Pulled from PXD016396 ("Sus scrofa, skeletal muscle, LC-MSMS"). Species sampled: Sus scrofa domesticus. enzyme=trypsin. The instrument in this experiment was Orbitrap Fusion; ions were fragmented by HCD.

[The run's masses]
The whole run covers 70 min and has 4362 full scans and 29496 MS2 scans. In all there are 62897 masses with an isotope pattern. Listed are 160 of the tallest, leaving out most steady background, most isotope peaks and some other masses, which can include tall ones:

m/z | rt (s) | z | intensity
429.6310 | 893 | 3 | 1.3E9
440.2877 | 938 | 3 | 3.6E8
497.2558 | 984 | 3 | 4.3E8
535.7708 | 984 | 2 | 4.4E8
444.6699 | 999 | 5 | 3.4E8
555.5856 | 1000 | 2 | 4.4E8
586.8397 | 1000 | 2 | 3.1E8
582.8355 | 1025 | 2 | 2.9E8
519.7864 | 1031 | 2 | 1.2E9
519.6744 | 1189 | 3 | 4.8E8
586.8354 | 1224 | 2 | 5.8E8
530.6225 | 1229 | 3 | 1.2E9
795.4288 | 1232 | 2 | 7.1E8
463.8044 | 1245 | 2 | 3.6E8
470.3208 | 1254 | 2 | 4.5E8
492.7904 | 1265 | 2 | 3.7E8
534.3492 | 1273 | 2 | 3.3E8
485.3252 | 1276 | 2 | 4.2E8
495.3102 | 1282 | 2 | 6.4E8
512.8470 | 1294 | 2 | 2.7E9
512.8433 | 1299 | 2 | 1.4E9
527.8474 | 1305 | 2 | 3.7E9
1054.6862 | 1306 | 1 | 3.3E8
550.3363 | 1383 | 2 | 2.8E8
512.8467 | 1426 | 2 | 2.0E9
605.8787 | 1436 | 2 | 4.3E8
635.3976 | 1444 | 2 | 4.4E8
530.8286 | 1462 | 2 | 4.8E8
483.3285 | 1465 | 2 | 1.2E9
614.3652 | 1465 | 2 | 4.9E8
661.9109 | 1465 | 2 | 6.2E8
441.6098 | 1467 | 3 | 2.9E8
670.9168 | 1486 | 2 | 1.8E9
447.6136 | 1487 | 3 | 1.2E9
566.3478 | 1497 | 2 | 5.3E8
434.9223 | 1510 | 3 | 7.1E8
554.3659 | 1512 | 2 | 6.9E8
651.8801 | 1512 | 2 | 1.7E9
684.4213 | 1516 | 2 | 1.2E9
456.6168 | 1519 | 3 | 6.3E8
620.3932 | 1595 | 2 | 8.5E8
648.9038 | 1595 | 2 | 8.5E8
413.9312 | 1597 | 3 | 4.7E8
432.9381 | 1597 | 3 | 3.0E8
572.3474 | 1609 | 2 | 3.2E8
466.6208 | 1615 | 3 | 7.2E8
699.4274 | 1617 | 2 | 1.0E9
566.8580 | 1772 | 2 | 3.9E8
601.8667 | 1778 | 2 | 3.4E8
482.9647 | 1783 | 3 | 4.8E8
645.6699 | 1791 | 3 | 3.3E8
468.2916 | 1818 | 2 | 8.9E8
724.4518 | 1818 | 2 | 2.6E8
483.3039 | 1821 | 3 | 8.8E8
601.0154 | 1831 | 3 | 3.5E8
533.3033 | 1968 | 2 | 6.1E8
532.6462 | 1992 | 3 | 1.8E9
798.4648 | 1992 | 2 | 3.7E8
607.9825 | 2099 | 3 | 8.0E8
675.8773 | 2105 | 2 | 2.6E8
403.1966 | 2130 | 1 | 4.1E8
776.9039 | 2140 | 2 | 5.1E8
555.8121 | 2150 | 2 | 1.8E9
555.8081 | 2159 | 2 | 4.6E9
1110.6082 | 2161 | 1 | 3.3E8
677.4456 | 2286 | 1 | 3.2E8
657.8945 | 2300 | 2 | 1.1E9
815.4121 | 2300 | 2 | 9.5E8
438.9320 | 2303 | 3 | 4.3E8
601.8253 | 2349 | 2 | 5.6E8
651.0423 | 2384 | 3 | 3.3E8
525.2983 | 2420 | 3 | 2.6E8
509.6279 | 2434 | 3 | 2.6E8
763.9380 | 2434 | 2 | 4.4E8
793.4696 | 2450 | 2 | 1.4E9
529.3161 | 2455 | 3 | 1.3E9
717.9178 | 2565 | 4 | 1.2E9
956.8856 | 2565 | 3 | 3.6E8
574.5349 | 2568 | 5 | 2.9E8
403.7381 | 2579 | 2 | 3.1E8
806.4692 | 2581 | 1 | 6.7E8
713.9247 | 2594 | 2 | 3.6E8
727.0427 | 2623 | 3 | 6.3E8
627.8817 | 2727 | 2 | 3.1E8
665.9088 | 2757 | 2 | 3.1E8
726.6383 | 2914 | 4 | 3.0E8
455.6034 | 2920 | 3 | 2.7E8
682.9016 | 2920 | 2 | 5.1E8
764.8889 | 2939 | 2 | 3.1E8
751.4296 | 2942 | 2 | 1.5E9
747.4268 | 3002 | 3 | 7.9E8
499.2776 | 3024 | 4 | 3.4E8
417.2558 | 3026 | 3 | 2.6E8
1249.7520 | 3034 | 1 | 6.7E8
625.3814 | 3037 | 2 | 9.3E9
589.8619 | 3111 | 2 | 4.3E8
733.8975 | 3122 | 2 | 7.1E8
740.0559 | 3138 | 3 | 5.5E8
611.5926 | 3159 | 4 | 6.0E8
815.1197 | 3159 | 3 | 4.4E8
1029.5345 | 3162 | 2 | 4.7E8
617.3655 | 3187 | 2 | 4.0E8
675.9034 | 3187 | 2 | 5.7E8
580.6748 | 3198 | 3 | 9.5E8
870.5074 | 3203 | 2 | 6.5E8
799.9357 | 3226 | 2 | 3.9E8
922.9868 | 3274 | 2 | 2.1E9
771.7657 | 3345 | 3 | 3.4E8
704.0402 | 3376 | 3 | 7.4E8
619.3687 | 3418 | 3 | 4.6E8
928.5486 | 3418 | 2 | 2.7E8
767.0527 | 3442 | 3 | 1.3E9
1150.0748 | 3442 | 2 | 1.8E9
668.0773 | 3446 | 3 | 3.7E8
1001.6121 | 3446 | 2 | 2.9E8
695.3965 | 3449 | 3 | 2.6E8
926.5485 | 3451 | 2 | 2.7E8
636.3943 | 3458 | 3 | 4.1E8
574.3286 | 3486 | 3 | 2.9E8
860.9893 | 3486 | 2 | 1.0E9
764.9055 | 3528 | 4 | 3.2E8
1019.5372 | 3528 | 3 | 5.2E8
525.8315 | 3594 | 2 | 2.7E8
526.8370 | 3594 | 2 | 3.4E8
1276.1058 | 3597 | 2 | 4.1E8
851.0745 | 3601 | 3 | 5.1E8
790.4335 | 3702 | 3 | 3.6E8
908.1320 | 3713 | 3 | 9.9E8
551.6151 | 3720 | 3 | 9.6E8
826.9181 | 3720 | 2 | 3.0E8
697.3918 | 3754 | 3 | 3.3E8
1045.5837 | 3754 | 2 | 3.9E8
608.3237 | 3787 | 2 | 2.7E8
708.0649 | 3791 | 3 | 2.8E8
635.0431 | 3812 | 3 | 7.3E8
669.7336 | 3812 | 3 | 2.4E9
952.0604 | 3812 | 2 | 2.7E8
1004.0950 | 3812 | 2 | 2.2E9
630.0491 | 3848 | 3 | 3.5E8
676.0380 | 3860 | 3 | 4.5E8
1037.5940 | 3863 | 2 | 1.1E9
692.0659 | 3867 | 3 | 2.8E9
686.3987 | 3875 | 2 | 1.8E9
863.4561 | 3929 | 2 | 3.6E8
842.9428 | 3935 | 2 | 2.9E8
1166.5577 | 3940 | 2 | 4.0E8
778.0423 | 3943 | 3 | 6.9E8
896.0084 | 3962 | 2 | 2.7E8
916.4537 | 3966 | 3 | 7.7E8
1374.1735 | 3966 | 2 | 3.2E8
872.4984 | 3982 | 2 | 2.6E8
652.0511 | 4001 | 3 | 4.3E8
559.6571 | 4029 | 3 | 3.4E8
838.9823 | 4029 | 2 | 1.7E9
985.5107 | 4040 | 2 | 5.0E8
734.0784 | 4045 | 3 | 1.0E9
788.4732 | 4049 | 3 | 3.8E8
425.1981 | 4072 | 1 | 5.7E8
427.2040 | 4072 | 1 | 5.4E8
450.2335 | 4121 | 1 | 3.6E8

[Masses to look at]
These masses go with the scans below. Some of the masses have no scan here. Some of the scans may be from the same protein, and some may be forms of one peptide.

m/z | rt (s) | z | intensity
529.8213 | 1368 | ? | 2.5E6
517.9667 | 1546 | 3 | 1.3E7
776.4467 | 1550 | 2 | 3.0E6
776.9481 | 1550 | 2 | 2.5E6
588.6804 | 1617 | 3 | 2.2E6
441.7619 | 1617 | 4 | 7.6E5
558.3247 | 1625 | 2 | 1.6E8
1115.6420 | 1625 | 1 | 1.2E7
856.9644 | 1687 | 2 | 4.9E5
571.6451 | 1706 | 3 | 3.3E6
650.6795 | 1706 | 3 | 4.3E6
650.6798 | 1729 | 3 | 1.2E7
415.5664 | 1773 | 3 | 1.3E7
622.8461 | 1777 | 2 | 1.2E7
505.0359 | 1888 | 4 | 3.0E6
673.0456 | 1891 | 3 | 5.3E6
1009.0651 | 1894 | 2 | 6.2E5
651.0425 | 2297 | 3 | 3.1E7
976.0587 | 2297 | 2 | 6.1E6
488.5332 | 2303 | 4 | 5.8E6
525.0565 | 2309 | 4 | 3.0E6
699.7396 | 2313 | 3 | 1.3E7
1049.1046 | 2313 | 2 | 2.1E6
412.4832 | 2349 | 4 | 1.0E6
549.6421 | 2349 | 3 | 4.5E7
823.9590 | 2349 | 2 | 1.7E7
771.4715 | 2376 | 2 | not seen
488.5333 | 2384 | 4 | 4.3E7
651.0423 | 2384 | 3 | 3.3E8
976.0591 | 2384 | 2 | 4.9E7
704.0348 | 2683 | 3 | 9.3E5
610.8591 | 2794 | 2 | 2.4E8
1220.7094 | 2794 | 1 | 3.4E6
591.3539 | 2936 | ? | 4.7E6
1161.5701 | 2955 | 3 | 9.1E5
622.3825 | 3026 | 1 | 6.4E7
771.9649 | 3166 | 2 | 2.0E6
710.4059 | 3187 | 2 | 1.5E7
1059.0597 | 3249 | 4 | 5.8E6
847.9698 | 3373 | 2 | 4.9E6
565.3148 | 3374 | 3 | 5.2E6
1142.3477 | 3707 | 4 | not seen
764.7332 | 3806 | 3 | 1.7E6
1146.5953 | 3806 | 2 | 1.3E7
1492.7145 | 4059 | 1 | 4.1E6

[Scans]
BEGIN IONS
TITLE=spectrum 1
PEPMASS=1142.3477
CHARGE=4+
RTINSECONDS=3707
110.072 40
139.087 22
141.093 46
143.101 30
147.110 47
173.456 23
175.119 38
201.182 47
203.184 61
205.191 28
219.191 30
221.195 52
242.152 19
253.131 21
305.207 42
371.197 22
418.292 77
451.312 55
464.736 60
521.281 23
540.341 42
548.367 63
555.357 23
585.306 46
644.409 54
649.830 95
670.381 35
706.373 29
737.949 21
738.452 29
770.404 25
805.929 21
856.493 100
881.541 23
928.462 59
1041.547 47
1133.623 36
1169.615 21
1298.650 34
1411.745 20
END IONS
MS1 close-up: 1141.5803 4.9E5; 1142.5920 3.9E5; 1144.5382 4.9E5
Candidates, best first: {"[iTRAQ8plex]-LHDEEIQELQAQIQEQHVQIDM[Oxidation]DVSK[iTRAQ8plex]PDLTAALR picked at isotope +1": "80%", "none of these": "20%"}
Matched peaks: {"856.493": "y(8)", "649.830": "b(8)(2+)", "418.292": "b(1)", "464.736": "b(5)(2+)", "928.462": "b(5)", "644.409": "y(6)", "1041.547": "b(6)", "585.306": "b(7)(2+)", "110.072": "imm. H", "175.119": "y(1)", "670.381": "b(3)", "1298.650": "b(8)", "706.373": "b(9)(2+)", "738.452": "y(11)(2+) 13C", "770.404": "b(10)(2+)", "521.281": "b(6)(2+)", "555.357": "b(2)", "805.929": "b(11)(2+)", "737.949": "y(11)(2+)", "1169.615": "b(7)", "1411.745": "b(9)", "242.152": "int. IQ"}

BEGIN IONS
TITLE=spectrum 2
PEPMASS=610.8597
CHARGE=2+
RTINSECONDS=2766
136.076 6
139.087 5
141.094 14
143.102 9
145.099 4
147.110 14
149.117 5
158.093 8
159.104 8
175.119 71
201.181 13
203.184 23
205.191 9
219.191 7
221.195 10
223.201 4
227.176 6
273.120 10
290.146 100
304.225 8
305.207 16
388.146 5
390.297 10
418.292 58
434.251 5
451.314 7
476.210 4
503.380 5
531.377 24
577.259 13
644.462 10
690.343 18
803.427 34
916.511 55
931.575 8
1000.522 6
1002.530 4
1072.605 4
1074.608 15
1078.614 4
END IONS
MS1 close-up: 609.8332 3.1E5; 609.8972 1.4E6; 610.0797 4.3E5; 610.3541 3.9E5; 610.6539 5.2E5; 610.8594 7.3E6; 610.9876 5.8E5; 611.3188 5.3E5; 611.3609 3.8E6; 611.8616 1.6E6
Candidates, best first: {"[iTRAQ8plex]-LLLTADDR": "99%"}
Matched peaks: {"290.146": "y(2)", "175.119": "y(1)", "418.292": "b(1)", "803.427": "y(7)", "531.377": "b(2)", "690.343": "y(6)", "577.259": "y(5)", "644.462": "b(3)", "273.120": "y(2)-17", "390.297": "a(1)", "158.093": "y(1)-17", "931.575": "b(6)", "227.176": "int. LL", "388.146": "y(3)-17", "503.380": "a(2)", "476.210": "y(4)"}

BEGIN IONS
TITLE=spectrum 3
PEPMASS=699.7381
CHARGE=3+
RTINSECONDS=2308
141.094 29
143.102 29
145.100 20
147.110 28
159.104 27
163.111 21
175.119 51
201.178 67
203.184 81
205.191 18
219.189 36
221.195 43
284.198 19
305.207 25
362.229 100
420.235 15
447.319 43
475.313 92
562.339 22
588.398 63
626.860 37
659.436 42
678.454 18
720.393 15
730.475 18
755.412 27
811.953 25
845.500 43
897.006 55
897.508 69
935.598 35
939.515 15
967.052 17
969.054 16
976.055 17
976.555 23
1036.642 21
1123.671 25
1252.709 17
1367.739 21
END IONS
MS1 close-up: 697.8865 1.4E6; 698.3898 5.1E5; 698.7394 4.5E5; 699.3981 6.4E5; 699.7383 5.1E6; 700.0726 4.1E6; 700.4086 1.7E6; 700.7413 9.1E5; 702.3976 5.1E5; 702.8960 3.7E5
Candidates, best first: {"[iTRAQ8plex]-GILAADESTGSIAK[iTRAQ8plex]R": "99%"}
Matched peaks: {"362.229": "b(1)", "475.313": "b(2)", "588.398": "b(3)", "175.119": "y(1)", "845.500": "b(6)", "447.319": "a(2)", "659.436": "b(4)", "626.860": "y(9)(2+)", "935.598": "y(6)", "755.412": "y(12)(2+)", "1123.671": "y(8)", "811.953": "y(13)(2+)", "562.339": "y(8)(2+)", "1367.739": "y(10)", "1036.642": "y(7)", "730.475": "b(5)", "678.454": "y(3)", "1252.709": "y(9)"}

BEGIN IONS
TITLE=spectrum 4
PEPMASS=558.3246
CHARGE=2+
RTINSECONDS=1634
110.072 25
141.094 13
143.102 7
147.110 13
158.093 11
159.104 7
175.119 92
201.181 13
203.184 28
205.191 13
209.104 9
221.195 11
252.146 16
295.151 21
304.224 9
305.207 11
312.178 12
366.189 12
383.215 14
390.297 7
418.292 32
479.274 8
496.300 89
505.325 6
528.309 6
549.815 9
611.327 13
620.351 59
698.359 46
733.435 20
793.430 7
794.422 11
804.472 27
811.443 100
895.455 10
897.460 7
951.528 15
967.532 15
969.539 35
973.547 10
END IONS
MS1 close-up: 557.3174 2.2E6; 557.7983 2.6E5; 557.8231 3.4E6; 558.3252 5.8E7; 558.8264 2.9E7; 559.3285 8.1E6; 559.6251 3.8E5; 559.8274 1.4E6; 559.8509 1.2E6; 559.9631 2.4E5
Candidates, best first: {"[iTRAQ8plex]-LSDIAHR": "99%"}
Matched peaks: {"175.119": "y(1)", "496.300": "y(4)", "620.351": "b(3)", "698.359": "y(6)", "418.292": "b(1)", "804.472": "b(5)", "110.072": "imm. H", "295.151": "y(2)-17", "733.435": "b(4)", "383.215": "y(3)", "611.327": "y(5)", "312.178": "y(2)", "366.189": "y(3)-17", "158.093": "y(1)-17", "209.104": "int. AH", "549.815": "prec-17(2+)", "479.274": "y(4)-17", "390.297": "a(1)", "505.325": "b(2)"}

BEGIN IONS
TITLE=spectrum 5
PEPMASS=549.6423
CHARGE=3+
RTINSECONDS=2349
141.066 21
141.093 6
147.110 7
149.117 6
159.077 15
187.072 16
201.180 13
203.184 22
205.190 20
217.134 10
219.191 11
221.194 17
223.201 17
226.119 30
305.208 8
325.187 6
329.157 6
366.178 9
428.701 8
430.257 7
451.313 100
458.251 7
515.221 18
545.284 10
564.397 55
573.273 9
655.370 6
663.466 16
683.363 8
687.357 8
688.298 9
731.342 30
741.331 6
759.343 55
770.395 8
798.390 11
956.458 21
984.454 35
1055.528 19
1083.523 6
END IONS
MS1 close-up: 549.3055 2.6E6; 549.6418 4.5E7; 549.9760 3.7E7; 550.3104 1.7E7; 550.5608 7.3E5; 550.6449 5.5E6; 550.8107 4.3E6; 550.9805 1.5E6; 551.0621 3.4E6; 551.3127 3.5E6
Candidates, best first: {"ADDGRPFPQVIK[iTRAQ8plex]": "99%"}
Matched peaks: {"564.397": "y(2)", "759.343": "b(7)", "984.454": "b(9)", "731.342": "a(7)", "226.119": "int. PQ", "956.458": "a(9)", "1055.528": "a(10)", "515.221": "b(5)", "663.466": "y(3)", "187.072": "b(2)", "159.077": "a(2)", "428.701": "b(8)(2+)", "458.251": "int. GRPF", "329.157": "int. DGR", "1083.523": "b(10)", "741.331": "b(7)-18", "325.187": "int. PQV"}

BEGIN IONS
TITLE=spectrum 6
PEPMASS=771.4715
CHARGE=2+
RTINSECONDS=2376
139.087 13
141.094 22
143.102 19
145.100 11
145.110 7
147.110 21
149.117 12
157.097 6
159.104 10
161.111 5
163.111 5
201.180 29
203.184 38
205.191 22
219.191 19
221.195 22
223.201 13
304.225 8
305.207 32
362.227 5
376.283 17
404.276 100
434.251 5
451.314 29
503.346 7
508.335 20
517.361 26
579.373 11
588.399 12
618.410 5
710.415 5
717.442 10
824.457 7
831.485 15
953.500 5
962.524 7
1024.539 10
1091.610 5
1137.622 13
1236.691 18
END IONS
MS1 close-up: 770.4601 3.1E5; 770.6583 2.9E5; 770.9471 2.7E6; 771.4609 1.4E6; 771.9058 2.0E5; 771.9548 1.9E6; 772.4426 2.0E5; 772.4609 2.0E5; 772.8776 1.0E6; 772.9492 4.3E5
Candidates, best first: {"[iTRAQ8plex]-VVSSSIVDK[iTRAQ8plex]": "60%", "[iTRAQ8plex]-TVLISSEGK[iTRAQ8plex]": "5%", "none of these": "35%"}
More than one sequence is compatible with the scan.
Matched peaks for the first candidate: {"404.276": "b(1)", "451.314": "y(1)", "376.283": "a(1)", "503.346": "b(2)", "1091.610": "b(8)"}
Probably co-isolated: [iTRAQ8plex]-VIAENMAGK[iTRAQ8plex] [z=2] - y(3) 579.373, b(3) 588.399, y(4) 710.415, b(4) 717.442, y(5) 824.457, b(5) 831.485, y(6) 953.500, b(6) 962.524, y(7) 1024.539, y(8) 1137.622

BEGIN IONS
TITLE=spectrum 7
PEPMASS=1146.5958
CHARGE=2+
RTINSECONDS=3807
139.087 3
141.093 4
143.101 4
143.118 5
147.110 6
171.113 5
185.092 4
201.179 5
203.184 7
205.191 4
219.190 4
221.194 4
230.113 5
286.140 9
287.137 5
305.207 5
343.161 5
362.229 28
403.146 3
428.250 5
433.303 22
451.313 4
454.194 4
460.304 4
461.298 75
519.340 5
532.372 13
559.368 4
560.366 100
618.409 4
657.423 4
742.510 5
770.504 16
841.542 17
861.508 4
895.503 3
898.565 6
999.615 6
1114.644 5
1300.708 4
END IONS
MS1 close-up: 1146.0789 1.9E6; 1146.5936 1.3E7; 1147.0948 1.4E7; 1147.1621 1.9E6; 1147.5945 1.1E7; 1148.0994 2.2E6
Candidates, best first: {"[iTRAQ8plex]-GVVPLAGTDGETTTQGLDGLS": "99%"}
Matched peaks: {"560.366": "b(3)", "461.298": "b(2)", "362.229": "b(1)", "433.303": "a(2)", "841.542": "b(6)", "770.504": "b(5)", "532.372": "a(3)", "286.140": "int. GLD", "999.615": "b(8)", "898.565": "b(7)", "230.113": "int. TQ", "343.161": "int. GLDG", "1114.644": "b(9)", "171.113": "int. GL", "143.118": "int. GL-28", "287.137": "int. TQG", "742.510": "a(5)", "657.423": "b(4)", "1300.708": "b(11)", "403.146": "int. TDGE"}

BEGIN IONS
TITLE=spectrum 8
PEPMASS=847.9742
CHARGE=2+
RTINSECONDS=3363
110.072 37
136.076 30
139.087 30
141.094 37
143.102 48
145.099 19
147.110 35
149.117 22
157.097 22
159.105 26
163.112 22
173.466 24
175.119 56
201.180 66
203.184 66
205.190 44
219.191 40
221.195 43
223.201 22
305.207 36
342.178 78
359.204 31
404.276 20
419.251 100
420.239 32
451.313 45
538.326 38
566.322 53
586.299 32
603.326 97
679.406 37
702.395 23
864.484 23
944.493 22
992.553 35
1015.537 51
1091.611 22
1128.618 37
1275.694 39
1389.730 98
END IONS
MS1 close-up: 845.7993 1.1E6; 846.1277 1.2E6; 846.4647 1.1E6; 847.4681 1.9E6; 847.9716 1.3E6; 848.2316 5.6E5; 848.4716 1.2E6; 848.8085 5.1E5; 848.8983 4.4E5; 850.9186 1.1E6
Candidates, best first: {"[iTRAQ8plex]-NFLANQVPFPSR picked at isotope +1": "99%"}
Matched peaks: {"419.251": "b(1)", "603.326": "y(5)", "342.178": "y(3)-17", "175.119": "y(1)", "566.322": "b(2)", "1015.537": "y(9)", "1275.694": "y(11)", "538.326": "a(2)", "1128.618": "y(10)", "679.406": "b(3)", "992.553": "b(6)", "586.299": "y(5)-17", "359.204": "y(3)", "864.484": "b(5)", "702.395": "y(6)", "1091.611": "b(7)", "944.493": "y(8)"}

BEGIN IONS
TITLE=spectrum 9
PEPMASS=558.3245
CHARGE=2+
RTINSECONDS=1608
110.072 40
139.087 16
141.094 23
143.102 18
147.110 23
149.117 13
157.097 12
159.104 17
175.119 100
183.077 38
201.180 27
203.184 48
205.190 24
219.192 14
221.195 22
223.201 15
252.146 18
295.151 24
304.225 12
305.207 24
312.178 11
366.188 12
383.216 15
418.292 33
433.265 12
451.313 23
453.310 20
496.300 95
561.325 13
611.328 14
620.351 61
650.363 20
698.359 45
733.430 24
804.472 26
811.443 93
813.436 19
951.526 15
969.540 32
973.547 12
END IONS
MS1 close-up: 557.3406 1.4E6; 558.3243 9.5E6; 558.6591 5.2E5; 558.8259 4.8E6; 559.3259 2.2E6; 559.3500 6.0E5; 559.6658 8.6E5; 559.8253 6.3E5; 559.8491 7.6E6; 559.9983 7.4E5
The same precursor as scan 4 and at about the same time. The peaks in common include that scan's b(4), b(5), y(1), y(2), y(3), y(4), y(5) and y(6).
Candidates, best first: {"[iTRAQ8plex]-LSDIAHR": "99%"}
Matched peaks: {"175.119": "y(1)", "496.300": "y(4)", "620.351": "b(3)", "698.359": "y(6)", "110.072": "imm. H", "418.292": "b(1)", "804.472": "b(5)", "733.430": "b(4)", "295.151": "y(2)-17", "383.216": "y(3)", "611.328": "y(5)", "366.188": "y(3)-17", "312.178": "y(2)"}

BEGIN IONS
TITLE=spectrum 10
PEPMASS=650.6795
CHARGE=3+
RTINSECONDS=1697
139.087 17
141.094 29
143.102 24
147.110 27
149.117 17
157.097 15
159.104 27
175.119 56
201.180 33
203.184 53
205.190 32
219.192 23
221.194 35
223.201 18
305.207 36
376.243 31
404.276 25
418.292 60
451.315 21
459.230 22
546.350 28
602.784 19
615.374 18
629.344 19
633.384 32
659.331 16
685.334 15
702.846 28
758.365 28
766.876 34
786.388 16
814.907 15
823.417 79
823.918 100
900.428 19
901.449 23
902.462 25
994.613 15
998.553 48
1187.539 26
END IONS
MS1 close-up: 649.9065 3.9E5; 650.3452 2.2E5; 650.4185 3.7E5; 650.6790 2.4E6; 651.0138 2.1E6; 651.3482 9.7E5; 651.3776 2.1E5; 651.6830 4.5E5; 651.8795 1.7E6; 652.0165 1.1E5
Candidates, best first: {"[iTRAQ8plex]-LSQIGVEN[Deamidated]TEENRR": "25%", "none of these": "75%"}
Matched peaks: {"418.292": "b(1)", "175.119": "y(1)", "766.876": "y(13)(2+)", "633.384": "b(3)", "758.365": "y(13)-17(2+)", "1187.539": "y(10)-17", "602.784": "y(10)(2+)", "615.374": "b(3)-18", "786.388": "y(6)-18", "659.331": "y(11)(2+)", "685.334": "y(5)-18"}

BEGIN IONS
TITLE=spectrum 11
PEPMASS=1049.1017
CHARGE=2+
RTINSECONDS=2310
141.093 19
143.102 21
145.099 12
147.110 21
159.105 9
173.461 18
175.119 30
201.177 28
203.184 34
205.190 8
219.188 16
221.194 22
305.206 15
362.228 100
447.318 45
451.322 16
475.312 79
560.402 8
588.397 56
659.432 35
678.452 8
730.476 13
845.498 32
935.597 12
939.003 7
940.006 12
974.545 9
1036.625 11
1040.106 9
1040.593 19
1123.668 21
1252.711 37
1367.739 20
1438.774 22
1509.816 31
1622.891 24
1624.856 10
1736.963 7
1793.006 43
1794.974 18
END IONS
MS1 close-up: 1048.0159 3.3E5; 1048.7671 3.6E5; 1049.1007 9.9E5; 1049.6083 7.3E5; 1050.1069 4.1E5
The same neutral mass as scan 3, at another charge and at about the same time. The peaks in common include that scan's b(6), y(1), y(3), y(6), y(7), y(8), y(9) and y(10).
Candidates, best first: {"[iTRAQ8plex]-GILAADESTGSIAK[iTRAQ8plex]R": "99%"}
Matched peaks: {"362.228": "b(1)", "475.312": "b(2)", "588.397": "b(3)", "447.318": "a(2)", "1252.711": "y(9)", "659.432": "b(4)", "845.498": "b(6)", "1509.816": "y(12)", "175.119": "y(1)", "1622.891": "y(13)", "1438.774": "y(11)", "1123.668": "y(8)", "1367.739": "y(10)", "1040.593": "prec-17(2+)", "730.476": "b(5)", "935.597": "y(6)", "1036.625": "y(7)", "1040.106": "prec-18(2+)", "974.545": "b(7)", "678.452": "y(3)", "560.402": "a(3)"}

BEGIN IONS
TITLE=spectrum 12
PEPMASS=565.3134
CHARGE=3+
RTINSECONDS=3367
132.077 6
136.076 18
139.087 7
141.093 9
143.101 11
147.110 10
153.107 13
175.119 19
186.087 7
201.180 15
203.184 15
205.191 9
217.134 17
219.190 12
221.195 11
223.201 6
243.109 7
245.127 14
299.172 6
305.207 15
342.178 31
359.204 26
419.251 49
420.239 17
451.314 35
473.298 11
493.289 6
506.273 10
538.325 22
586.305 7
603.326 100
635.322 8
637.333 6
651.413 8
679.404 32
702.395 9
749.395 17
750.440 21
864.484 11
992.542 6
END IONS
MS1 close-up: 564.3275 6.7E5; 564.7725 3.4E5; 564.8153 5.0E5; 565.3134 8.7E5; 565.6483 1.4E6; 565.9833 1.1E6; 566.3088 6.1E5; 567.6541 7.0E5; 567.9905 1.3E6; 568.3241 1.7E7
Candidates, best first: {"[iTRAQ8plex]-NFLANQVPFPSR": "99%"}
Matched peaks: {"603.326": "y(5)", "419.251": "b(1)", "679.404": "b(3)", "342.178": "y(3)-17", "359.204": "y(3)", "538.325": "a(2)", "750.440": "b(4)", "175.119": "y(1)", "245.127": "y(2)-17", "864.484": "b(5)", "506.273": "y(4)", "702.395": "y(6)", "651.413": "a(3)", "186.087": "int. AN", "243.109": "int. NQ", "586.305": "y(5)-17", "299.172": "int. LAN", "992.542": "b(6)"}

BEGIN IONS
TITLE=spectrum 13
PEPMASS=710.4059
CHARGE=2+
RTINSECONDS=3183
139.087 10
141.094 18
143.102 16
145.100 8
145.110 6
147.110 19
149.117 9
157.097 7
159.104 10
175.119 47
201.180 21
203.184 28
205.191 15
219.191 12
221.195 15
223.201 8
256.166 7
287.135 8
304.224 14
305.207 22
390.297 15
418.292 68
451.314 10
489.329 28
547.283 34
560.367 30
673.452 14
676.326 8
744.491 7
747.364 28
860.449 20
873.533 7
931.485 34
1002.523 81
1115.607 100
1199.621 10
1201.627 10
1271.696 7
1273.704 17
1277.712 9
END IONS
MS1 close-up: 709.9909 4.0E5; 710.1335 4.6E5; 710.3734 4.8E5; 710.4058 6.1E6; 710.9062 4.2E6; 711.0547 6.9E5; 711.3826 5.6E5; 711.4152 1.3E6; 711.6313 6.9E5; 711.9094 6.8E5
Candidates, best first: {"[iTRAQ8plex]-LAAIAESGVER": "99%"}
Matched peaks: {"1002.523": "y(10)", "418.292": "b(1)", "175.119": "y(1)", "547.283": "y(5)", "931.485": "y(9)", "560.367": "b(3)", "489.329": "b(2)", "747.364": "y(7)", "860.449": "y(8)", "390.297": "a(1)", "673.452": "b(4)", "287.135": "y(2)-17", "676.326": "y(6)", "256.166": "int. AAI", "873.533": "b(6)", "157.097": "int. GV", "744.491": "b(5)"}

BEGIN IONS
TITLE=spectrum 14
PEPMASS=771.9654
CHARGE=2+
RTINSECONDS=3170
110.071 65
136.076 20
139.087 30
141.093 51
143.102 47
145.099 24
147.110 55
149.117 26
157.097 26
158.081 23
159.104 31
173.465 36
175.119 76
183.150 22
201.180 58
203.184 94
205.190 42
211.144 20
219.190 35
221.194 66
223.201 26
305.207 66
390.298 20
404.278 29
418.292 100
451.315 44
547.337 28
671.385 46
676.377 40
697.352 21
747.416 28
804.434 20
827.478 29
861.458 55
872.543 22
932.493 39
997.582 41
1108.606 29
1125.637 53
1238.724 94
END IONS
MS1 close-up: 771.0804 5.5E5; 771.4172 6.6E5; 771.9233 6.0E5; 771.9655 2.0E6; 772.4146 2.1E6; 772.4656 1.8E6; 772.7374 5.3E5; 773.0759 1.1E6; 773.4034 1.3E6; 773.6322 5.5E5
Candidates, best first: {"[iTRAQ8plex]-LQGLGVPVAAASR": "85%", "none of these": "15%"}
Matched peaks: {"418.292": "b(1)", "175.119": "y(1)", "1125.637": "y(12)", "671.385": "y(7)", "997.582": "y(11)", "827.478": "y(9)", "1108.606": "y(12)-17", "872.543": "b(6)", "390.298": "a(1)"}

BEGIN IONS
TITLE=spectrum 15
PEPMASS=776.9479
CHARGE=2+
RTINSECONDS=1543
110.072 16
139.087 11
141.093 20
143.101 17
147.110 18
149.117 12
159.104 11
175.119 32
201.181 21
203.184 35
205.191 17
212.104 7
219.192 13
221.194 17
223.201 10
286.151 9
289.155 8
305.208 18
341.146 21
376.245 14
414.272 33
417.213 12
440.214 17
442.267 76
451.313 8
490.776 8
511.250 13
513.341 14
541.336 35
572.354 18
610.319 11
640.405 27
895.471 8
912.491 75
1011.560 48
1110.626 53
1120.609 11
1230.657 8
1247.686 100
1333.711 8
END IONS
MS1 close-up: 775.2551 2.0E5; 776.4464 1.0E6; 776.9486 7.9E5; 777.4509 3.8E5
Candidates, best first: {"[iTRAQ8plex]-HVVPNEVAVQR picked at isotope +1": "99%"}
Matched peaks: {"442.267": "b(1)", "912.491": "y(8)", "1110.626": "y(10)", "1011.560": "y(9)", "541.336": "b(2)", "414.272": "a(1)", "175.119": "y(1)", "640.405": "b(3)", "341.146": "int. PNE", "572.354": "y(5)", "440.214": "int. VPNE", "110.072": "imm. H", "513.341": "a(2)", "511.250": "int. PNEVA", "610.319": "int. PNEVAV", "286.151": "y(2)-17", "895.471": "y(8)-17", "490.776": "b(6)(2+)", "212.104": "int. PN"}

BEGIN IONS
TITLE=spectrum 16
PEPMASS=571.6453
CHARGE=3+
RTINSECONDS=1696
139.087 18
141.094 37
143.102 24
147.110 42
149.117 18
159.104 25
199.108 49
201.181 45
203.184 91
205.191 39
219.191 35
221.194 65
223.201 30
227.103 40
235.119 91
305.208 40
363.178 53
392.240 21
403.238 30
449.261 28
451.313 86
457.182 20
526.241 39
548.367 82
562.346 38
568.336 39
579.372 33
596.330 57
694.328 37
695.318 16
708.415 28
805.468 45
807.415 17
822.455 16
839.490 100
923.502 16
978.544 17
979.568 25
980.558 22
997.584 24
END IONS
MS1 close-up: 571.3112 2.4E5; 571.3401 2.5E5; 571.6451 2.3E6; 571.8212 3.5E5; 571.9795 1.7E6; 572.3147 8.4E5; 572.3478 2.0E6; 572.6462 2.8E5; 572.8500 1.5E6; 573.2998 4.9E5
Candidates, best first: {"PHQYPALTPEQK[iTRAQ8plex]": "99%"}
Matched peaks: {"235.119": "b(2)", "451.313": "y(1)", "363.178": "b(3)", "805.468": "y(4)", "526.241": "b(4)", "562.346": "y(2)-17", "694.328": "b(6)", "579.372": "y(2)", "403.238": "y(4)(2+)", "708.415": "y(3)", "807.415": "b(7)"}

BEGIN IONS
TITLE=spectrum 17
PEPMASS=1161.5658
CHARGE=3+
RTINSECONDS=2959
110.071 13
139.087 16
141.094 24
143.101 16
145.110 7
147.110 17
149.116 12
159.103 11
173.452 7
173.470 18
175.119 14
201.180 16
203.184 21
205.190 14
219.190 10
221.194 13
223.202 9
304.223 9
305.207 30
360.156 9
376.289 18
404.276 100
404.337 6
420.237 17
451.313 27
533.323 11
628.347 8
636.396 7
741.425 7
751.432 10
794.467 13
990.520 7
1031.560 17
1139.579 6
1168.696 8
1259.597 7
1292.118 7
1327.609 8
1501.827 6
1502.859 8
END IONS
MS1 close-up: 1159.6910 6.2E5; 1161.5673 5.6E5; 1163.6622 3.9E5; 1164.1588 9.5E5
Candidates, best first: {"[iTRAQ8plex]-VPFDAATLHTSTAMAAQHGMDDDGTGQK[iTRAQ8plex] picked at isotope +1": "60%", "none of these": "40%"}
Matched peaks: {"404.276": "b(1)", "451.313": "y(1)", "376.289": "a(1)", "110.071": "imm. H", "794.467": "y(5)", "360.156": "int. PFD", "1327.609": "y(10)", "636.396": "y(3)"}

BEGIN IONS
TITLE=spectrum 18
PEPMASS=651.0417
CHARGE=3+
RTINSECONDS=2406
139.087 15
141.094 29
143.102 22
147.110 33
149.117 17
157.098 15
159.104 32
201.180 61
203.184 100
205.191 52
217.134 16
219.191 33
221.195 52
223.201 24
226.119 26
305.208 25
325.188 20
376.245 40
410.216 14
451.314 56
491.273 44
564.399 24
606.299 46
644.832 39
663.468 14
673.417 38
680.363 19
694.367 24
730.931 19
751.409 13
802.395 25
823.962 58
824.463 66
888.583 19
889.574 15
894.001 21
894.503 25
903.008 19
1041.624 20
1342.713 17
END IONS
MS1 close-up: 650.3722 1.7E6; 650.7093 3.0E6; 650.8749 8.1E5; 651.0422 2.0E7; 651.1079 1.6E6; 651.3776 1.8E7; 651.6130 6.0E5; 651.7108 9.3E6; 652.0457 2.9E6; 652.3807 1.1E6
Compared with scan 5, the neutral mass is about 304.20 Da heavier. Shared peaks include that scan's y(2) and y(3). Shifted by that mass: that scan's b(2) to 491.273.
Candidates, best first: {"[iTRAQ8plex]-ADDGRPFPQVIK[iTRAQ8plex]": "99%"}
Matched peaks: {"451.314": "y(1)", "606.299": "b(3)", "491.273": "b(2)", "376.245": "b(1)", "644.832": "b(9)(2+)", "673.417": "y(9)(2+)", "802.395": "b(5)-17", "694.367": "b(10)(2+)", "564.399": "y(2)", "325.188": "int. PQV", "888.583": "y(5)", "730.931": "y(10)(2+)", "663.468": "y(3)", "410.216": "b(5)(2+)"}

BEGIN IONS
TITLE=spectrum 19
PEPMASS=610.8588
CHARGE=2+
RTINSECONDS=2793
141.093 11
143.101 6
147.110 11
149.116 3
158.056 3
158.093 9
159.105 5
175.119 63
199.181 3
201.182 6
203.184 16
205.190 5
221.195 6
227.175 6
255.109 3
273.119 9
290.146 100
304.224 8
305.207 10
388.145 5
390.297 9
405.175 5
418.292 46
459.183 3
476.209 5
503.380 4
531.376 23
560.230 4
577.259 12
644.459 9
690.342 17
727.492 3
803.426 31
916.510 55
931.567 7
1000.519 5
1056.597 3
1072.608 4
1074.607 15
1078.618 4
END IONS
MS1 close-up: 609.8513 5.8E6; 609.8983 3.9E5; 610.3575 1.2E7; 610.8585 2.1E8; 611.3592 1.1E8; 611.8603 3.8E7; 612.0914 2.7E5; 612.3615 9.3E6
Same precursor as scan 2 and at about the same time. Shared peaks include scan 2's b(3), b(6), y(1), y(2), y(4), y(5), y(6) and y(7).
Candidates, best first: {"[iTRAQ8plex]-LLLTADDR": "99%"}
Matched peaks: {"290.146": "y(2)", "175.119": "y(1)", "418.292": "b(1)", "803.426": "y(7)", "531.376": "b(2)", "690.342": "y(6)", "577.259": "y(5)", "273.119": "y(2)-17", "644.459": "b(3)", "158.093": "y(1)-17", "390.297": "a(1)", "931.567": "b(6)", "227.175": "int. LL", "388.145": "y(3)-17", "476.209": "y(4)", "405.175": "y(3)", "503.380": "a(2)", "560.230": "y(5)-17", "199.181": "int. LL-28", "459.183": "y(4)-17"}

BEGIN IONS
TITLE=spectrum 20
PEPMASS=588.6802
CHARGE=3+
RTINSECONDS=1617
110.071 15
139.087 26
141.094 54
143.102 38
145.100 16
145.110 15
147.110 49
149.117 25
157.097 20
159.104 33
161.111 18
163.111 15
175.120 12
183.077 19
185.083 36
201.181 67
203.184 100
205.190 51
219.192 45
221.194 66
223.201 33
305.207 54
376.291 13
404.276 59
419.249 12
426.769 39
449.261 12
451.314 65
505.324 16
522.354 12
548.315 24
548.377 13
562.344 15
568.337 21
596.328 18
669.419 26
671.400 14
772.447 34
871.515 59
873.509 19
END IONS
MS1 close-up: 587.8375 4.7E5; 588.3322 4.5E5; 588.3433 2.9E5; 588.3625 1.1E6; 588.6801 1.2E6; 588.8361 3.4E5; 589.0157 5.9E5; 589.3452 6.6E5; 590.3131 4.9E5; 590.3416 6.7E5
Candidates, best first: {"[iTRAQ8plex]-K[iTRAQ8plex]DGADFAK[iTRAQ8plex]": "98%"}
Matched peaks: {"451.314": "y(1)", "426.769": "b(2)(2+)", "669.419": "y(3)", "548.315": "b(5)(2+)", "505.324": "y(2)-17", "419.249": "y(5)-18(2+)", "522.354": "y(2)"}

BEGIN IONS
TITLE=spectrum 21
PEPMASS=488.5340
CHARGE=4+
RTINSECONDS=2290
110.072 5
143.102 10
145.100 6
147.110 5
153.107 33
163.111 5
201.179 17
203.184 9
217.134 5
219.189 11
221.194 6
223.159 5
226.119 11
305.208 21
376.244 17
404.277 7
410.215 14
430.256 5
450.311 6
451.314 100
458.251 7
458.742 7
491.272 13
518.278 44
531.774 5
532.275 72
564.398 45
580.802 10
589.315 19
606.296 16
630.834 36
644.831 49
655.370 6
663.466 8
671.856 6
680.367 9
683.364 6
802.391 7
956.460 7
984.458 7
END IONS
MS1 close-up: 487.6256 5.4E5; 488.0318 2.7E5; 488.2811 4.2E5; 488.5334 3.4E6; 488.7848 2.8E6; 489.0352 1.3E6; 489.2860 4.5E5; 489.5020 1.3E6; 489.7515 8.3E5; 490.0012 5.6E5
Same neutral mass as scan 18, at another charge, but 2 min earlier. Shared peaks include scan 18's b(1), b(2), b(3), b(5)(2+), b(9)(2+), y(1), y(2) and y(3).
Candidates, best first: {"[iTRAQ8plex]-ADDGRPFPQVIK[iTRAQ8plex]": "99%"}
Matched peaks: {"451.314": "y(1)", "532.275": "b(7)(2+)", "644.831": "b(9)(2+)", "564.398": "y(2)", "376.244": "b(1)", "606.296": "b(3)", "410.215": "b(5)(2+)", "491.272": "b(2)", "226.119": "int. PQ", "580.802": "b(8)(2+)", "663.466": "y(3)", "458.742": "b(6)(2+)", "458.251": "int. GRPF", "802.391": "b(5)-17"}

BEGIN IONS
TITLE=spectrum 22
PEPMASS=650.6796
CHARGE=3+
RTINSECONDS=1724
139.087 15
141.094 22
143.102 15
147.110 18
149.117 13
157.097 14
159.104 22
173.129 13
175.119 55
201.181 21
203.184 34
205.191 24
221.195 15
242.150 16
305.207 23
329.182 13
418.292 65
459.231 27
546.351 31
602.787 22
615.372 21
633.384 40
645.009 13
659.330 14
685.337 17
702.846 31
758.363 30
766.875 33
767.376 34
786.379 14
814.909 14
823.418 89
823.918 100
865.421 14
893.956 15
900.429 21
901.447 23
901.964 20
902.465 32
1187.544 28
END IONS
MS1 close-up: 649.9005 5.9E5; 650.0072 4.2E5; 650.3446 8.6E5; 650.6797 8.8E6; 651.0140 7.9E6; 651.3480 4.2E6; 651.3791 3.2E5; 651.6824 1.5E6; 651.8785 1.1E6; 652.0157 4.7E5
Candidates, best first: {"[iTRAQ8plex]-LSQIGVEN[Deamidated]TEENRR": "20%", "[iTRAQ8plex]-LSQIGVENTEEN[Deamidated]RR": "5%", "none of these": "75%"}
The fragments leave the site open.
Matched peaks for the first candidate: {"418.292": "b(1)", "175.119": "y(1)", "633.384": "b(3)", "767.376": "y(13)(2+) 13C", "766.875": "y(13)(2+)", "758.363": "y(13)-17(2+)", "1187.544": "y(10)-17", "602.787": "y(10)(2+)", "615.372": "b(3)-18", "685.337": "y(5)-18", "659.330": "y(11)(2+)", "786.379": "y(6)-18", "645.009": "prec-17(3+)", "329.182": "int. SQI"}

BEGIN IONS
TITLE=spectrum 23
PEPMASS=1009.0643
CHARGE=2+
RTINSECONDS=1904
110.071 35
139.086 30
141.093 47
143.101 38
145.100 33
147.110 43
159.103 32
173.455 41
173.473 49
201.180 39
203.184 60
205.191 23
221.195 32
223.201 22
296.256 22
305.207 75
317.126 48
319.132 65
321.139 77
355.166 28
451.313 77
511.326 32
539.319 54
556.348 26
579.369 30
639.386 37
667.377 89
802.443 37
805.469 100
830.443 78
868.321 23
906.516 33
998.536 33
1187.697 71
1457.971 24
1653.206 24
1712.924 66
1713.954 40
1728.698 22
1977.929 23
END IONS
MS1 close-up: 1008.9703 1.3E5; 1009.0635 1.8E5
Against scan 16, this peptide measures about 304.20 Da heavier. The peaks in common include scan 16's y(1), y(2) and y(4). Shifted by that mass: that scan's b(2) to 539.319, b(3) to 667.377, b(4) to 830.443, b(6) to 998.536.
Candidates, best first: {"[iTRAQ8plex]-PHQYPALTPEQK[iTRAQ8plex]": "99%"}
Matched peaks: {"805.469": "y(4)", "667.377": "b(3)", "830.443": "b(4)", "451.313": "y(1)", "1187.697": "y(8)", "539.319": "b(2)", "639.386": "a(3)", "802.443": "a(4)", "110.071": "imm. H", "906.516": "y(5)", "998.536": "b(6)", "511.326": "a(2)", "579.369": "y(2)"}

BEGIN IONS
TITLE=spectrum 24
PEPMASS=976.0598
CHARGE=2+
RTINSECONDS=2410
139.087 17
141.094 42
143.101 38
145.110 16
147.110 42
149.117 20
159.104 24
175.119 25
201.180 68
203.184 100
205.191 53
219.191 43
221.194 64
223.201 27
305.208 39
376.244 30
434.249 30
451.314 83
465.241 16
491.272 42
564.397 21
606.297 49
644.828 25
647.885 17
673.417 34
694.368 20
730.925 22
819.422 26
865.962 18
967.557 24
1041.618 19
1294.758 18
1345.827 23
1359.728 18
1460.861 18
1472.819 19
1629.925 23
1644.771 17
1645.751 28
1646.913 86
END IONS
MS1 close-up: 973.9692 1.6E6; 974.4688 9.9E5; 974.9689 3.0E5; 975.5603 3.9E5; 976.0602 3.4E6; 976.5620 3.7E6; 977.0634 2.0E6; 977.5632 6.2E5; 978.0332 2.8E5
Same neutral mass as scan 18, in a different charge state and at about the same time. Shared peaks include that scan's b(2), b(3), b(9)(2+), b(10)(2+), y(1), y(2), y(9)(2+) and y(10)(2+).
Candidates, best first: {"[iTRAQ8plex]-ADDGRPFPQVIK[iTRAQ8plex]": "99%"}
Matched peaks: {"451.314": "y(1)", "606.297": "b(3)", "491.272": "b(2)", "305.208": "intact tag", "673.417": "y(9)(2+)", "376.244": "b(1)", "819.422": "b(5)", "644.828": "b(9)(2+)", "967.557": "prec-17(2+)", "1345.827": "y(9)", "730.925": "y(10)(2+)", "564.397": "y(2)", "694.368": "b(10)(2+)", "1460.861": "y(10)"}

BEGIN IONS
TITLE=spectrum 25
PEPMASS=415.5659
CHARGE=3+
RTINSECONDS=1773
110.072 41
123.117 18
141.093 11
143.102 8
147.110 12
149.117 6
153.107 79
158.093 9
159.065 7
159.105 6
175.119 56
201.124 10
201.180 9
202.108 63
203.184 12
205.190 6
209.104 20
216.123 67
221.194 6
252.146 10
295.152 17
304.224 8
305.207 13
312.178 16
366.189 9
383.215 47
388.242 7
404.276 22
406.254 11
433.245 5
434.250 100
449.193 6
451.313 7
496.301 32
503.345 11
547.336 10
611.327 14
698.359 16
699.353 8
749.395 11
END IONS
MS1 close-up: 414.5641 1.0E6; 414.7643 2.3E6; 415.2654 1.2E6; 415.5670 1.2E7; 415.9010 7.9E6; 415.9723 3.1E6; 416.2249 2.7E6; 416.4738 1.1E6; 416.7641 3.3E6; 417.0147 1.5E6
Compared with scan 4, this peptide measures about 129.04 Da heavier. Shared peaks include scan 4's y(1), y(2), y(3), y(4), y(5) and y(6). Shifted by that mass: scan 4's b(1) to 547.336 (b(2) here), b(3) to 749.395 (b(4) here).
Candidates, best first: {"[iTRAQ8plex]-ELSDIAHR": "99%"}
Matched peaks: {"175.119": "y(1)", "383.215": "y(3)", "110.072": "imm. H", "496.301": "y(4)", "209.104": "int. AH", "295.152": "y(2)-17", "312.178": "y(2)", "698.359": "y(6)", "611.327": "y(5)", "749.395": "b(4)", "201.124": "int. LS", "547.336": "b(2)", "366.189": "y(3)-17", "158.093": "y(1)-17"}

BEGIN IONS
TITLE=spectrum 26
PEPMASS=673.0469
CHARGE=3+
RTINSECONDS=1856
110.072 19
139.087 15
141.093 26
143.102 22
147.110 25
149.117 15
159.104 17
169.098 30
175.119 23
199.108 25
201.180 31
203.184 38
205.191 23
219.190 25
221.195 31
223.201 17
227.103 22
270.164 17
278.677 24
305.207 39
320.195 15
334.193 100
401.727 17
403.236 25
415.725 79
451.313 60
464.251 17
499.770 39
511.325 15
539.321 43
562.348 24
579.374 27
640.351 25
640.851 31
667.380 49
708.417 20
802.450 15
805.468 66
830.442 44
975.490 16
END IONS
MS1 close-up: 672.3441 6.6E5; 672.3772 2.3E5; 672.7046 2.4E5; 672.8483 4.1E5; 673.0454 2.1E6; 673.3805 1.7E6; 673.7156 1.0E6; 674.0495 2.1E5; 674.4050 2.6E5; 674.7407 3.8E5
The same neutral mass as scan 23, at another charge. Recurring here: that scan's b(2), b(3), b(4), y(1), y(2) and y(4).
Candidates, best first: {"[iTRAQ8plex]-PHQYPALTPEQK[iTRAQ8plex]": "99%"}
Matched peaks: {"334.193": "b(3)(2+)", "415.725": "b(4)(2+)", "805.468": "y(4)", "451.313": "y(1)", "667.380": "b(3)", "830.442": "b(4)", "539.321": "b(2)", "499.770": "b(6)(2+)", "169.098": "int. PA", "579.374": "y(2)", "199.108": "int. TP", "403.236": "y(4)(2+)", "562.348": "y(2)-17", "227.103": "int. PE", "708.417": "y(3)", "110.072": "imm. H", "464.251": "b(5)(2+)", "270.164": "b(2)(2+)", "511.325": "a(2)", "802.450": "a(4)"}

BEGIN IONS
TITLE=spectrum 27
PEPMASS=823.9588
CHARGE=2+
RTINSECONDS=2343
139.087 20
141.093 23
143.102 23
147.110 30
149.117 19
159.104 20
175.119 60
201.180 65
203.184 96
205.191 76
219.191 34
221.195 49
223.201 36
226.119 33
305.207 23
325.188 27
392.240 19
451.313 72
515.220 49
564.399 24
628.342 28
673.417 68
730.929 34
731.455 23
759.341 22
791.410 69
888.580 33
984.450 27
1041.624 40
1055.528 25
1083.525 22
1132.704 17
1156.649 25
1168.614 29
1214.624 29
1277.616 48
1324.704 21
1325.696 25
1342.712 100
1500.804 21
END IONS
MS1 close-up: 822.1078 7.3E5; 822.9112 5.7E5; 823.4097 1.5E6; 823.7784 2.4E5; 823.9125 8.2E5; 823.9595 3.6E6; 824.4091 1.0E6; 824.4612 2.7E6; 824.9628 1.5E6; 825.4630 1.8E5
The same neutral mass as scan 5, in a different charge state and at about the same time. The peaks in common include that scan's b(5), b(7), b(9), b(10) and y(2).
Candidates, best first: {"ADDGRPFPQVIK[iTRAQ8plex]": "99%"}
Matched peaks: {"451.313": "y(1)", "673.417": "y(9)(2+)", "515.220": "b(5)", "730.929": "y(10)(2+)", "888.580": "y(5)", "325.188": "int. PQV", "984.450": "b(9)", "1055.528": "a(10)", "564.399": "y(2)", "1083.525": "b(10)", "759.341": "b(7)", "1132.704": "y(7)"}

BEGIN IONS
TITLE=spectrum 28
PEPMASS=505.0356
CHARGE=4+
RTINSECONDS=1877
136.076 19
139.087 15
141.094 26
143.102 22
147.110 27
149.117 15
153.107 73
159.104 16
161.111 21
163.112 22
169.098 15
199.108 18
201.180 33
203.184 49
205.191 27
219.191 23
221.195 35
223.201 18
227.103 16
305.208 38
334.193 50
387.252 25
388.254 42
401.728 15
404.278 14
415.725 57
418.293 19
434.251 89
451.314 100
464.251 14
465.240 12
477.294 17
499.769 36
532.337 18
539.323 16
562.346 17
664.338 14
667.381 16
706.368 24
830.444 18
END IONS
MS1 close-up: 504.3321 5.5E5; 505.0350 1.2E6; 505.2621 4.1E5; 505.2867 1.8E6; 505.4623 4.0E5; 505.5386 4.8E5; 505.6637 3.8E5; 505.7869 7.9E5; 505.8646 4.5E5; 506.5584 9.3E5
Same neutral mass as scan 23, at another charge and at about the same time. The peaks in common include that scan's b(2), b(3), b(4) and y(1).
Candidates, best first: {"[iTRAQ8plex]-PHQYPALTPEQK[iTRAQ8plex]": "99%"}
Matched peaks: {"451.314": "y(1)", "415.725": "b(4)(2+)", "334.193": "b(3)(2+)", "499.769": "b(6)(2+)", "136.076": "imm. Y", "830.444": "b(4)", "562.346": "y(2)-17", "539.323": "b(2)", "667.381": "b(3)", "464.251": "b(5)(2+)"}

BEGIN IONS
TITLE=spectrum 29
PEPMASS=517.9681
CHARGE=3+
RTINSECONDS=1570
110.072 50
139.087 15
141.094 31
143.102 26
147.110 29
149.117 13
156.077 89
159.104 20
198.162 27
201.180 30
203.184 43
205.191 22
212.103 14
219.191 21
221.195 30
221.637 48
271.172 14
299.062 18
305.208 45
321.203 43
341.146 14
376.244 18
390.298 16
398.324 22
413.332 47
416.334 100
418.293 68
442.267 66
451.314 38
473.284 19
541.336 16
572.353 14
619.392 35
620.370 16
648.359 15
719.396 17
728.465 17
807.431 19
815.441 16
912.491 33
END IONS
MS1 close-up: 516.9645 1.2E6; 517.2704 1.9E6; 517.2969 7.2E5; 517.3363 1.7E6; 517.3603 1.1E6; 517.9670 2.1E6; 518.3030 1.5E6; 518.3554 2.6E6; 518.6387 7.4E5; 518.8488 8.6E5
Candidates, best first: {"[iTRAQ8plex]-HVVPNEVAVQR": "98%"}
Matched peaks: {"442.267": "b(1)", "110.072": "imm. H", "221.637": "b(1)(2+)", "912.491": "y(8)", "473.284": "y(4)", "541.336": "b(2)", "815.441": "y(7)", "271.172": "b(2)(2+)", "572.353": "y(5)", "341.146": "int. PNE"}

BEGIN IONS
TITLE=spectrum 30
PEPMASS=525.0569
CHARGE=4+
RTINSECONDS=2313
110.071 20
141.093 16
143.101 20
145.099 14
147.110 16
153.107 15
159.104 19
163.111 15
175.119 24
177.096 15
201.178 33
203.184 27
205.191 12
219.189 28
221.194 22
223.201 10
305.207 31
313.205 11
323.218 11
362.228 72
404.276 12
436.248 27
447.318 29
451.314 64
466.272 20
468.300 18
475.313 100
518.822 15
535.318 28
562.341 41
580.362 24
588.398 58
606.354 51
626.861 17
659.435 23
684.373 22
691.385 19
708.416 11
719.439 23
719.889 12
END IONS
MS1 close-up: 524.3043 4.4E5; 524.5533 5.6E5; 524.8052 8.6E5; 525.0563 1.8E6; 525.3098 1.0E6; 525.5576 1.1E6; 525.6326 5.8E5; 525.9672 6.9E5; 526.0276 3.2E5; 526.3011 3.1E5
The same neutral mass as scan 3, in a different charge state and at about the same time. Shared peaks include scan 3's b(1), b(2), b(3), b(4), y(1), y(8)(2+) and y(9)(2+).
Candidates, best first: {"[iTRAQ8plex]-GILAADESTGSIAK[iTRAQ8plex]R": "99%"}
Matched peaks: {"475.313": "b(2)", "362.228": "b(1)", "588.398": "b(3)", "562.341": "y(8)(2+)", "447.318": "a(2)", "175.119": "y(1)", "659.435": "b(4)", "684.373": "y(10)(2+)", "468.300": "y(6)(2+)", "626.861": "y(9)(2+)", "518.822": "y(7)(2+)", "719.889": "y(11)(2+)"}

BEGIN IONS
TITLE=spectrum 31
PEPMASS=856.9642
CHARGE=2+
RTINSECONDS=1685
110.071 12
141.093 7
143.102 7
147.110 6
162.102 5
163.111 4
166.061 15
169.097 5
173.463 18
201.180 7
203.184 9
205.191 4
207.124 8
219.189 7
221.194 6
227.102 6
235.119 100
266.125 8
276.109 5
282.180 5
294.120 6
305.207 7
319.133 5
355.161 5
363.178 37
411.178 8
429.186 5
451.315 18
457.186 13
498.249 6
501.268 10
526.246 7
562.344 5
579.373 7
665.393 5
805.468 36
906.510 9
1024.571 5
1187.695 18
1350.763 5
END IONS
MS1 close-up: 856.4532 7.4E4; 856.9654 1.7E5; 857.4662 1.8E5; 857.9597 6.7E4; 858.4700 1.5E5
Same neutral mass as scan 16, in a different charge state and at about the same time. Shared peaks include scan 16's b(2), b(3), b(4), y(1), y(2) and y(4).
Candidates, best first: {"PHQYPALTPEQK[iTRAQ8plex]": "99%"}
Matched peaks: {"235.119": "b(2)", "363.178": "b(3)", "805.468": "y(4)", "451.315": "y(1)", "1187.695": "y(8)", "110.071": "imm. H", "906.510": "y(5)", "266.125": "int. HQ", "207.124": "a(2)", "579.373": "y(2)", "526.246": "b(4)", "498.249": "a(4)", "227.102": "int. PE", "282.180": "int. PAL", "355.161": "int. PEQ", "1350.763": "y(9)", "169.097": "int. PA", "429.186": "int. HQY", "562.344": "y(2)-17"}

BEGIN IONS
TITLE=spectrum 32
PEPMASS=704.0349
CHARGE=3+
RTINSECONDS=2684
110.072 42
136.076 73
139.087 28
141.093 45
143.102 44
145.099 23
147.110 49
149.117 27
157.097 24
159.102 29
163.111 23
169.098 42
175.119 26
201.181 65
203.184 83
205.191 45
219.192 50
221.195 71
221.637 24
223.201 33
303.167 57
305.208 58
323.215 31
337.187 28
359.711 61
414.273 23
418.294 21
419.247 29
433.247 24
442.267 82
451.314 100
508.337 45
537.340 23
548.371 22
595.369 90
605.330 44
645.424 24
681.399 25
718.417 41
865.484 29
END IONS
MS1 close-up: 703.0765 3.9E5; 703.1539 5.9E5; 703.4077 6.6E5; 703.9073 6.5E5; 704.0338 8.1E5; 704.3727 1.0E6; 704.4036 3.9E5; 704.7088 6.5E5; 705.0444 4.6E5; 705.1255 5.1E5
Candidates, best first: {"[iTRAQ8plex]-HYLFYDGESVSGK[iTRAQ8plex]": "99%"}
Matched peaks: {"451.314": "y(1)", "595.369": "y(3)", "442.267": "b(1)", "136.076": "imm. Y", "359.711": "b(3)(2+)", "303.167": "b(2)(2+)", "508.337": "y(2)", "605.330": "b(2)", "110.072": "imm. H", "718.417": "b(3)", "865.484": "b(4)", "221.637": "b(1)(2+)", "433.247": "b(4)(2+)", "414.273": "a(1)"}

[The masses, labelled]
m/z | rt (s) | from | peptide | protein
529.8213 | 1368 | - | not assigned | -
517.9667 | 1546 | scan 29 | [iTRAQ8plex]-HVVPNEVAVQR | GSN
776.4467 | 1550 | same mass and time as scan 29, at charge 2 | [iTRAQ8plex]-HVVPNEVAVQR | GSN
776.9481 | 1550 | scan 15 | [iTRAQ8plex]-HVVPNEVAVQR picked at isotope +1 | GSN
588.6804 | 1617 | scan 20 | [iTRAQ8plex]-K[iTRAQ8plex]DGADFAK[iTRAQ8plex] | ALDOA
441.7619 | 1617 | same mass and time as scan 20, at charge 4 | [iTRAQ8plex]-K[iTRAQ8plex]DGADFAK[iTRAQ8plex] | ALDOA
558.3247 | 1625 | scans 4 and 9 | [iTRAQ8plex]-LSDIAHR | ALDOA
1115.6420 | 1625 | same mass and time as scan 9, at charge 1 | [iTRAQ8plex]-LSDIAHR | ALDOA
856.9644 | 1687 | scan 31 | PHQYPALTPEQK[iTRAQ8plex] | ALDOA
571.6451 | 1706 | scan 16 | PHQYPALTPEQK[iTRAQ8plex] | ALDOA
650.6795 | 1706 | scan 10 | [iTRAQ8plex]-LSQIGVEN[Deamidated]TEENRR (only a guess) | a variant or close relative of ALDOA, if the peptide is right
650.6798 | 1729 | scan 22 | [iTRAQ8plex]-LSQIGVEN[Deamidated]TEENRR (only a guess) | a variant or close relative of ALDOA, if the peptide is right
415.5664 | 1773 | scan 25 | [iTRAQ8plex]-ELSDIAHR | ALDOA
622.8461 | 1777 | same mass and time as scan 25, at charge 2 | [iTRAQ8plex]-ELSDIAHR | ALDOA
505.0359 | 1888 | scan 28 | [iTRAQ8plex]-PHQYPALTPEQK[iTRAQ8plex] | ALDOA
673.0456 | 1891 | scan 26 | [iTRAQ8plex]-PHQYPALTPEQK[iTRAQ8plex] | ALDOA
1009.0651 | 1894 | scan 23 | [iTRAQ8plex]-PHQYPALTPEQK[iTRAQ8plex] | ALDOA
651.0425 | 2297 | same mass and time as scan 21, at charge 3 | [iTRAQ8plex]-ADDGRPFPQVIK[iTRAQ8plex] | ALDOA
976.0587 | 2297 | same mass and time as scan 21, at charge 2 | [iTRAQ8plex]-ADDGRPFPQVIK[iTRAQ8plex] | ALDOA
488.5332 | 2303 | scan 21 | [iTRAQ8plex]-ADDGRPFPQVIK[iTRAQ8plex] | ALDOA
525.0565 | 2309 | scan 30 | [iTRAQ8plex]-GILAADESTGSIAK[iTRAQ8plex]R | ALDOA
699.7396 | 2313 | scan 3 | [iTRAQ8plex]-GILAADESTGSIAK[iTRAQ8plex]R | ALDOA
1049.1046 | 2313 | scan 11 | [iTRAQ8plex]-GILAADESTGSIAK[iTRAQ8plex]R | ALDOA
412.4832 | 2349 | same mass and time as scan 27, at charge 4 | ADDGRPFPQVIK[iTRAQ8plex] | ALDOA
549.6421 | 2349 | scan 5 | ADDGRPFPQVIK[iTRAQ8plex] | ALDOA
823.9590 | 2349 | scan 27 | ADDGRPFPQVIK[iTRAQ8plex] | ALDOA
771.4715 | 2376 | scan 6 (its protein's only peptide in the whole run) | [iTRAQ8plex]-VVSSSIVDK[iTRAQ8plex] (uncertain) | PSMC6, if the peptide is right (rests on one peptide)
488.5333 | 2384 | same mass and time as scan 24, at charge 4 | [iTRAQ8plex]-ADDGRPFPQVIK[iTRAQ8plex] | ALDOA
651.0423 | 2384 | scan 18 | [iTRAQ8plex]-ADDGRPFPQVIK[iTRAQ8plex] | ALDOA
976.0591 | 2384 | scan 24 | [iTRAQ8plex]-ADDGRPFPQVIK[iTRAQ8plex] | ALDOA
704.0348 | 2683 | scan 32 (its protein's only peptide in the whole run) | [iTRAQ8plex]-HYLFYDGESVSGK[iTRAQ8plex] | VPS26A (rests on one peptide)
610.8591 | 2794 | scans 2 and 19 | [iTRAQ8plex]-LLLTADDR | ALDOA
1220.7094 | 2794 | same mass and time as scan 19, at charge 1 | [iTRAQ8plex]-LLLTADDR | ALDOA
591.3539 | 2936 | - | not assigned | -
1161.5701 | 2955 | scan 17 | [iTRAQ8plex]-VPFDAATLHTSTAMAAQHGMDDDGTGQK[iTRAQ8plex] picked at isotope +1 (uncertain) | GSN, if the peptide is right
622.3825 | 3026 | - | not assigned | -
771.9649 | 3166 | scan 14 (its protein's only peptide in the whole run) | [iTRAQ8plex]-LQGLGVPVAAASR | MDP1 (rests on one peptide)
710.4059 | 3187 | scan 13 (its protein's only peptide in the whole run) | [iTRAQ8plex]-LAAIAESGVER | PSMB6 (rests on one peptide)
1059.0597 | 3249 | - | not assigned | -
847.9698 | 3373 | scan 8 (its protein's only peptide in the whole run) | [iTRAQ8plex]-NFLANQVPFPSR picked at isotope +1 | HSD17B10 (rests on one peptide)
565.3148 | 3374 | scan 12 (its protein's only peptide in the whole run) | [iTRAQ8plex]-NFLANQVPFPSR | HSD17B10 (rests on one peptide)
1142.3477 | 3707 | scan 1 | [iTRAQ8plex]-LHDEEIQELQAQIQEQHVQIDM[Oxidation]DVSK[iTRAQ8plex]PDLTAALR picked at isotope +1 (uncertain) | VIM, if the peptide is right
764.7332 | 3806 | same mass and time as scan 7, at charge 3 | [iTRAQ8plex]-GVVPLAGTDGETTTQGLDGLS | ALDOA (or a close relative)
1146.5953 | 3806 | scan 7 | [iTRAQ8plex]-GVVPLAGTDGETTTQGLDGLS | ALDOA (or a close relative)
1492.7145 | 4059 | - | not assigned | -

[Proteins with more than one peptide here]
- Scans 2, 3, 4, 5, 7, 9, 11, 16, 18, 19, 20, 21, 23, 24, 25, 26, 27, 28, 30 and 31: 8 peptides of Fructose-bisphosphate aldolase (ALDOA, A0A8D1HN75). These scans cover residues 174-185, 187-194, 201-215, 234-241, 260-271, 284-304 and 312-319 of its 536 residues. 1 of the peptides could also come from a close relative. Scans 10 and 22 may belong here too.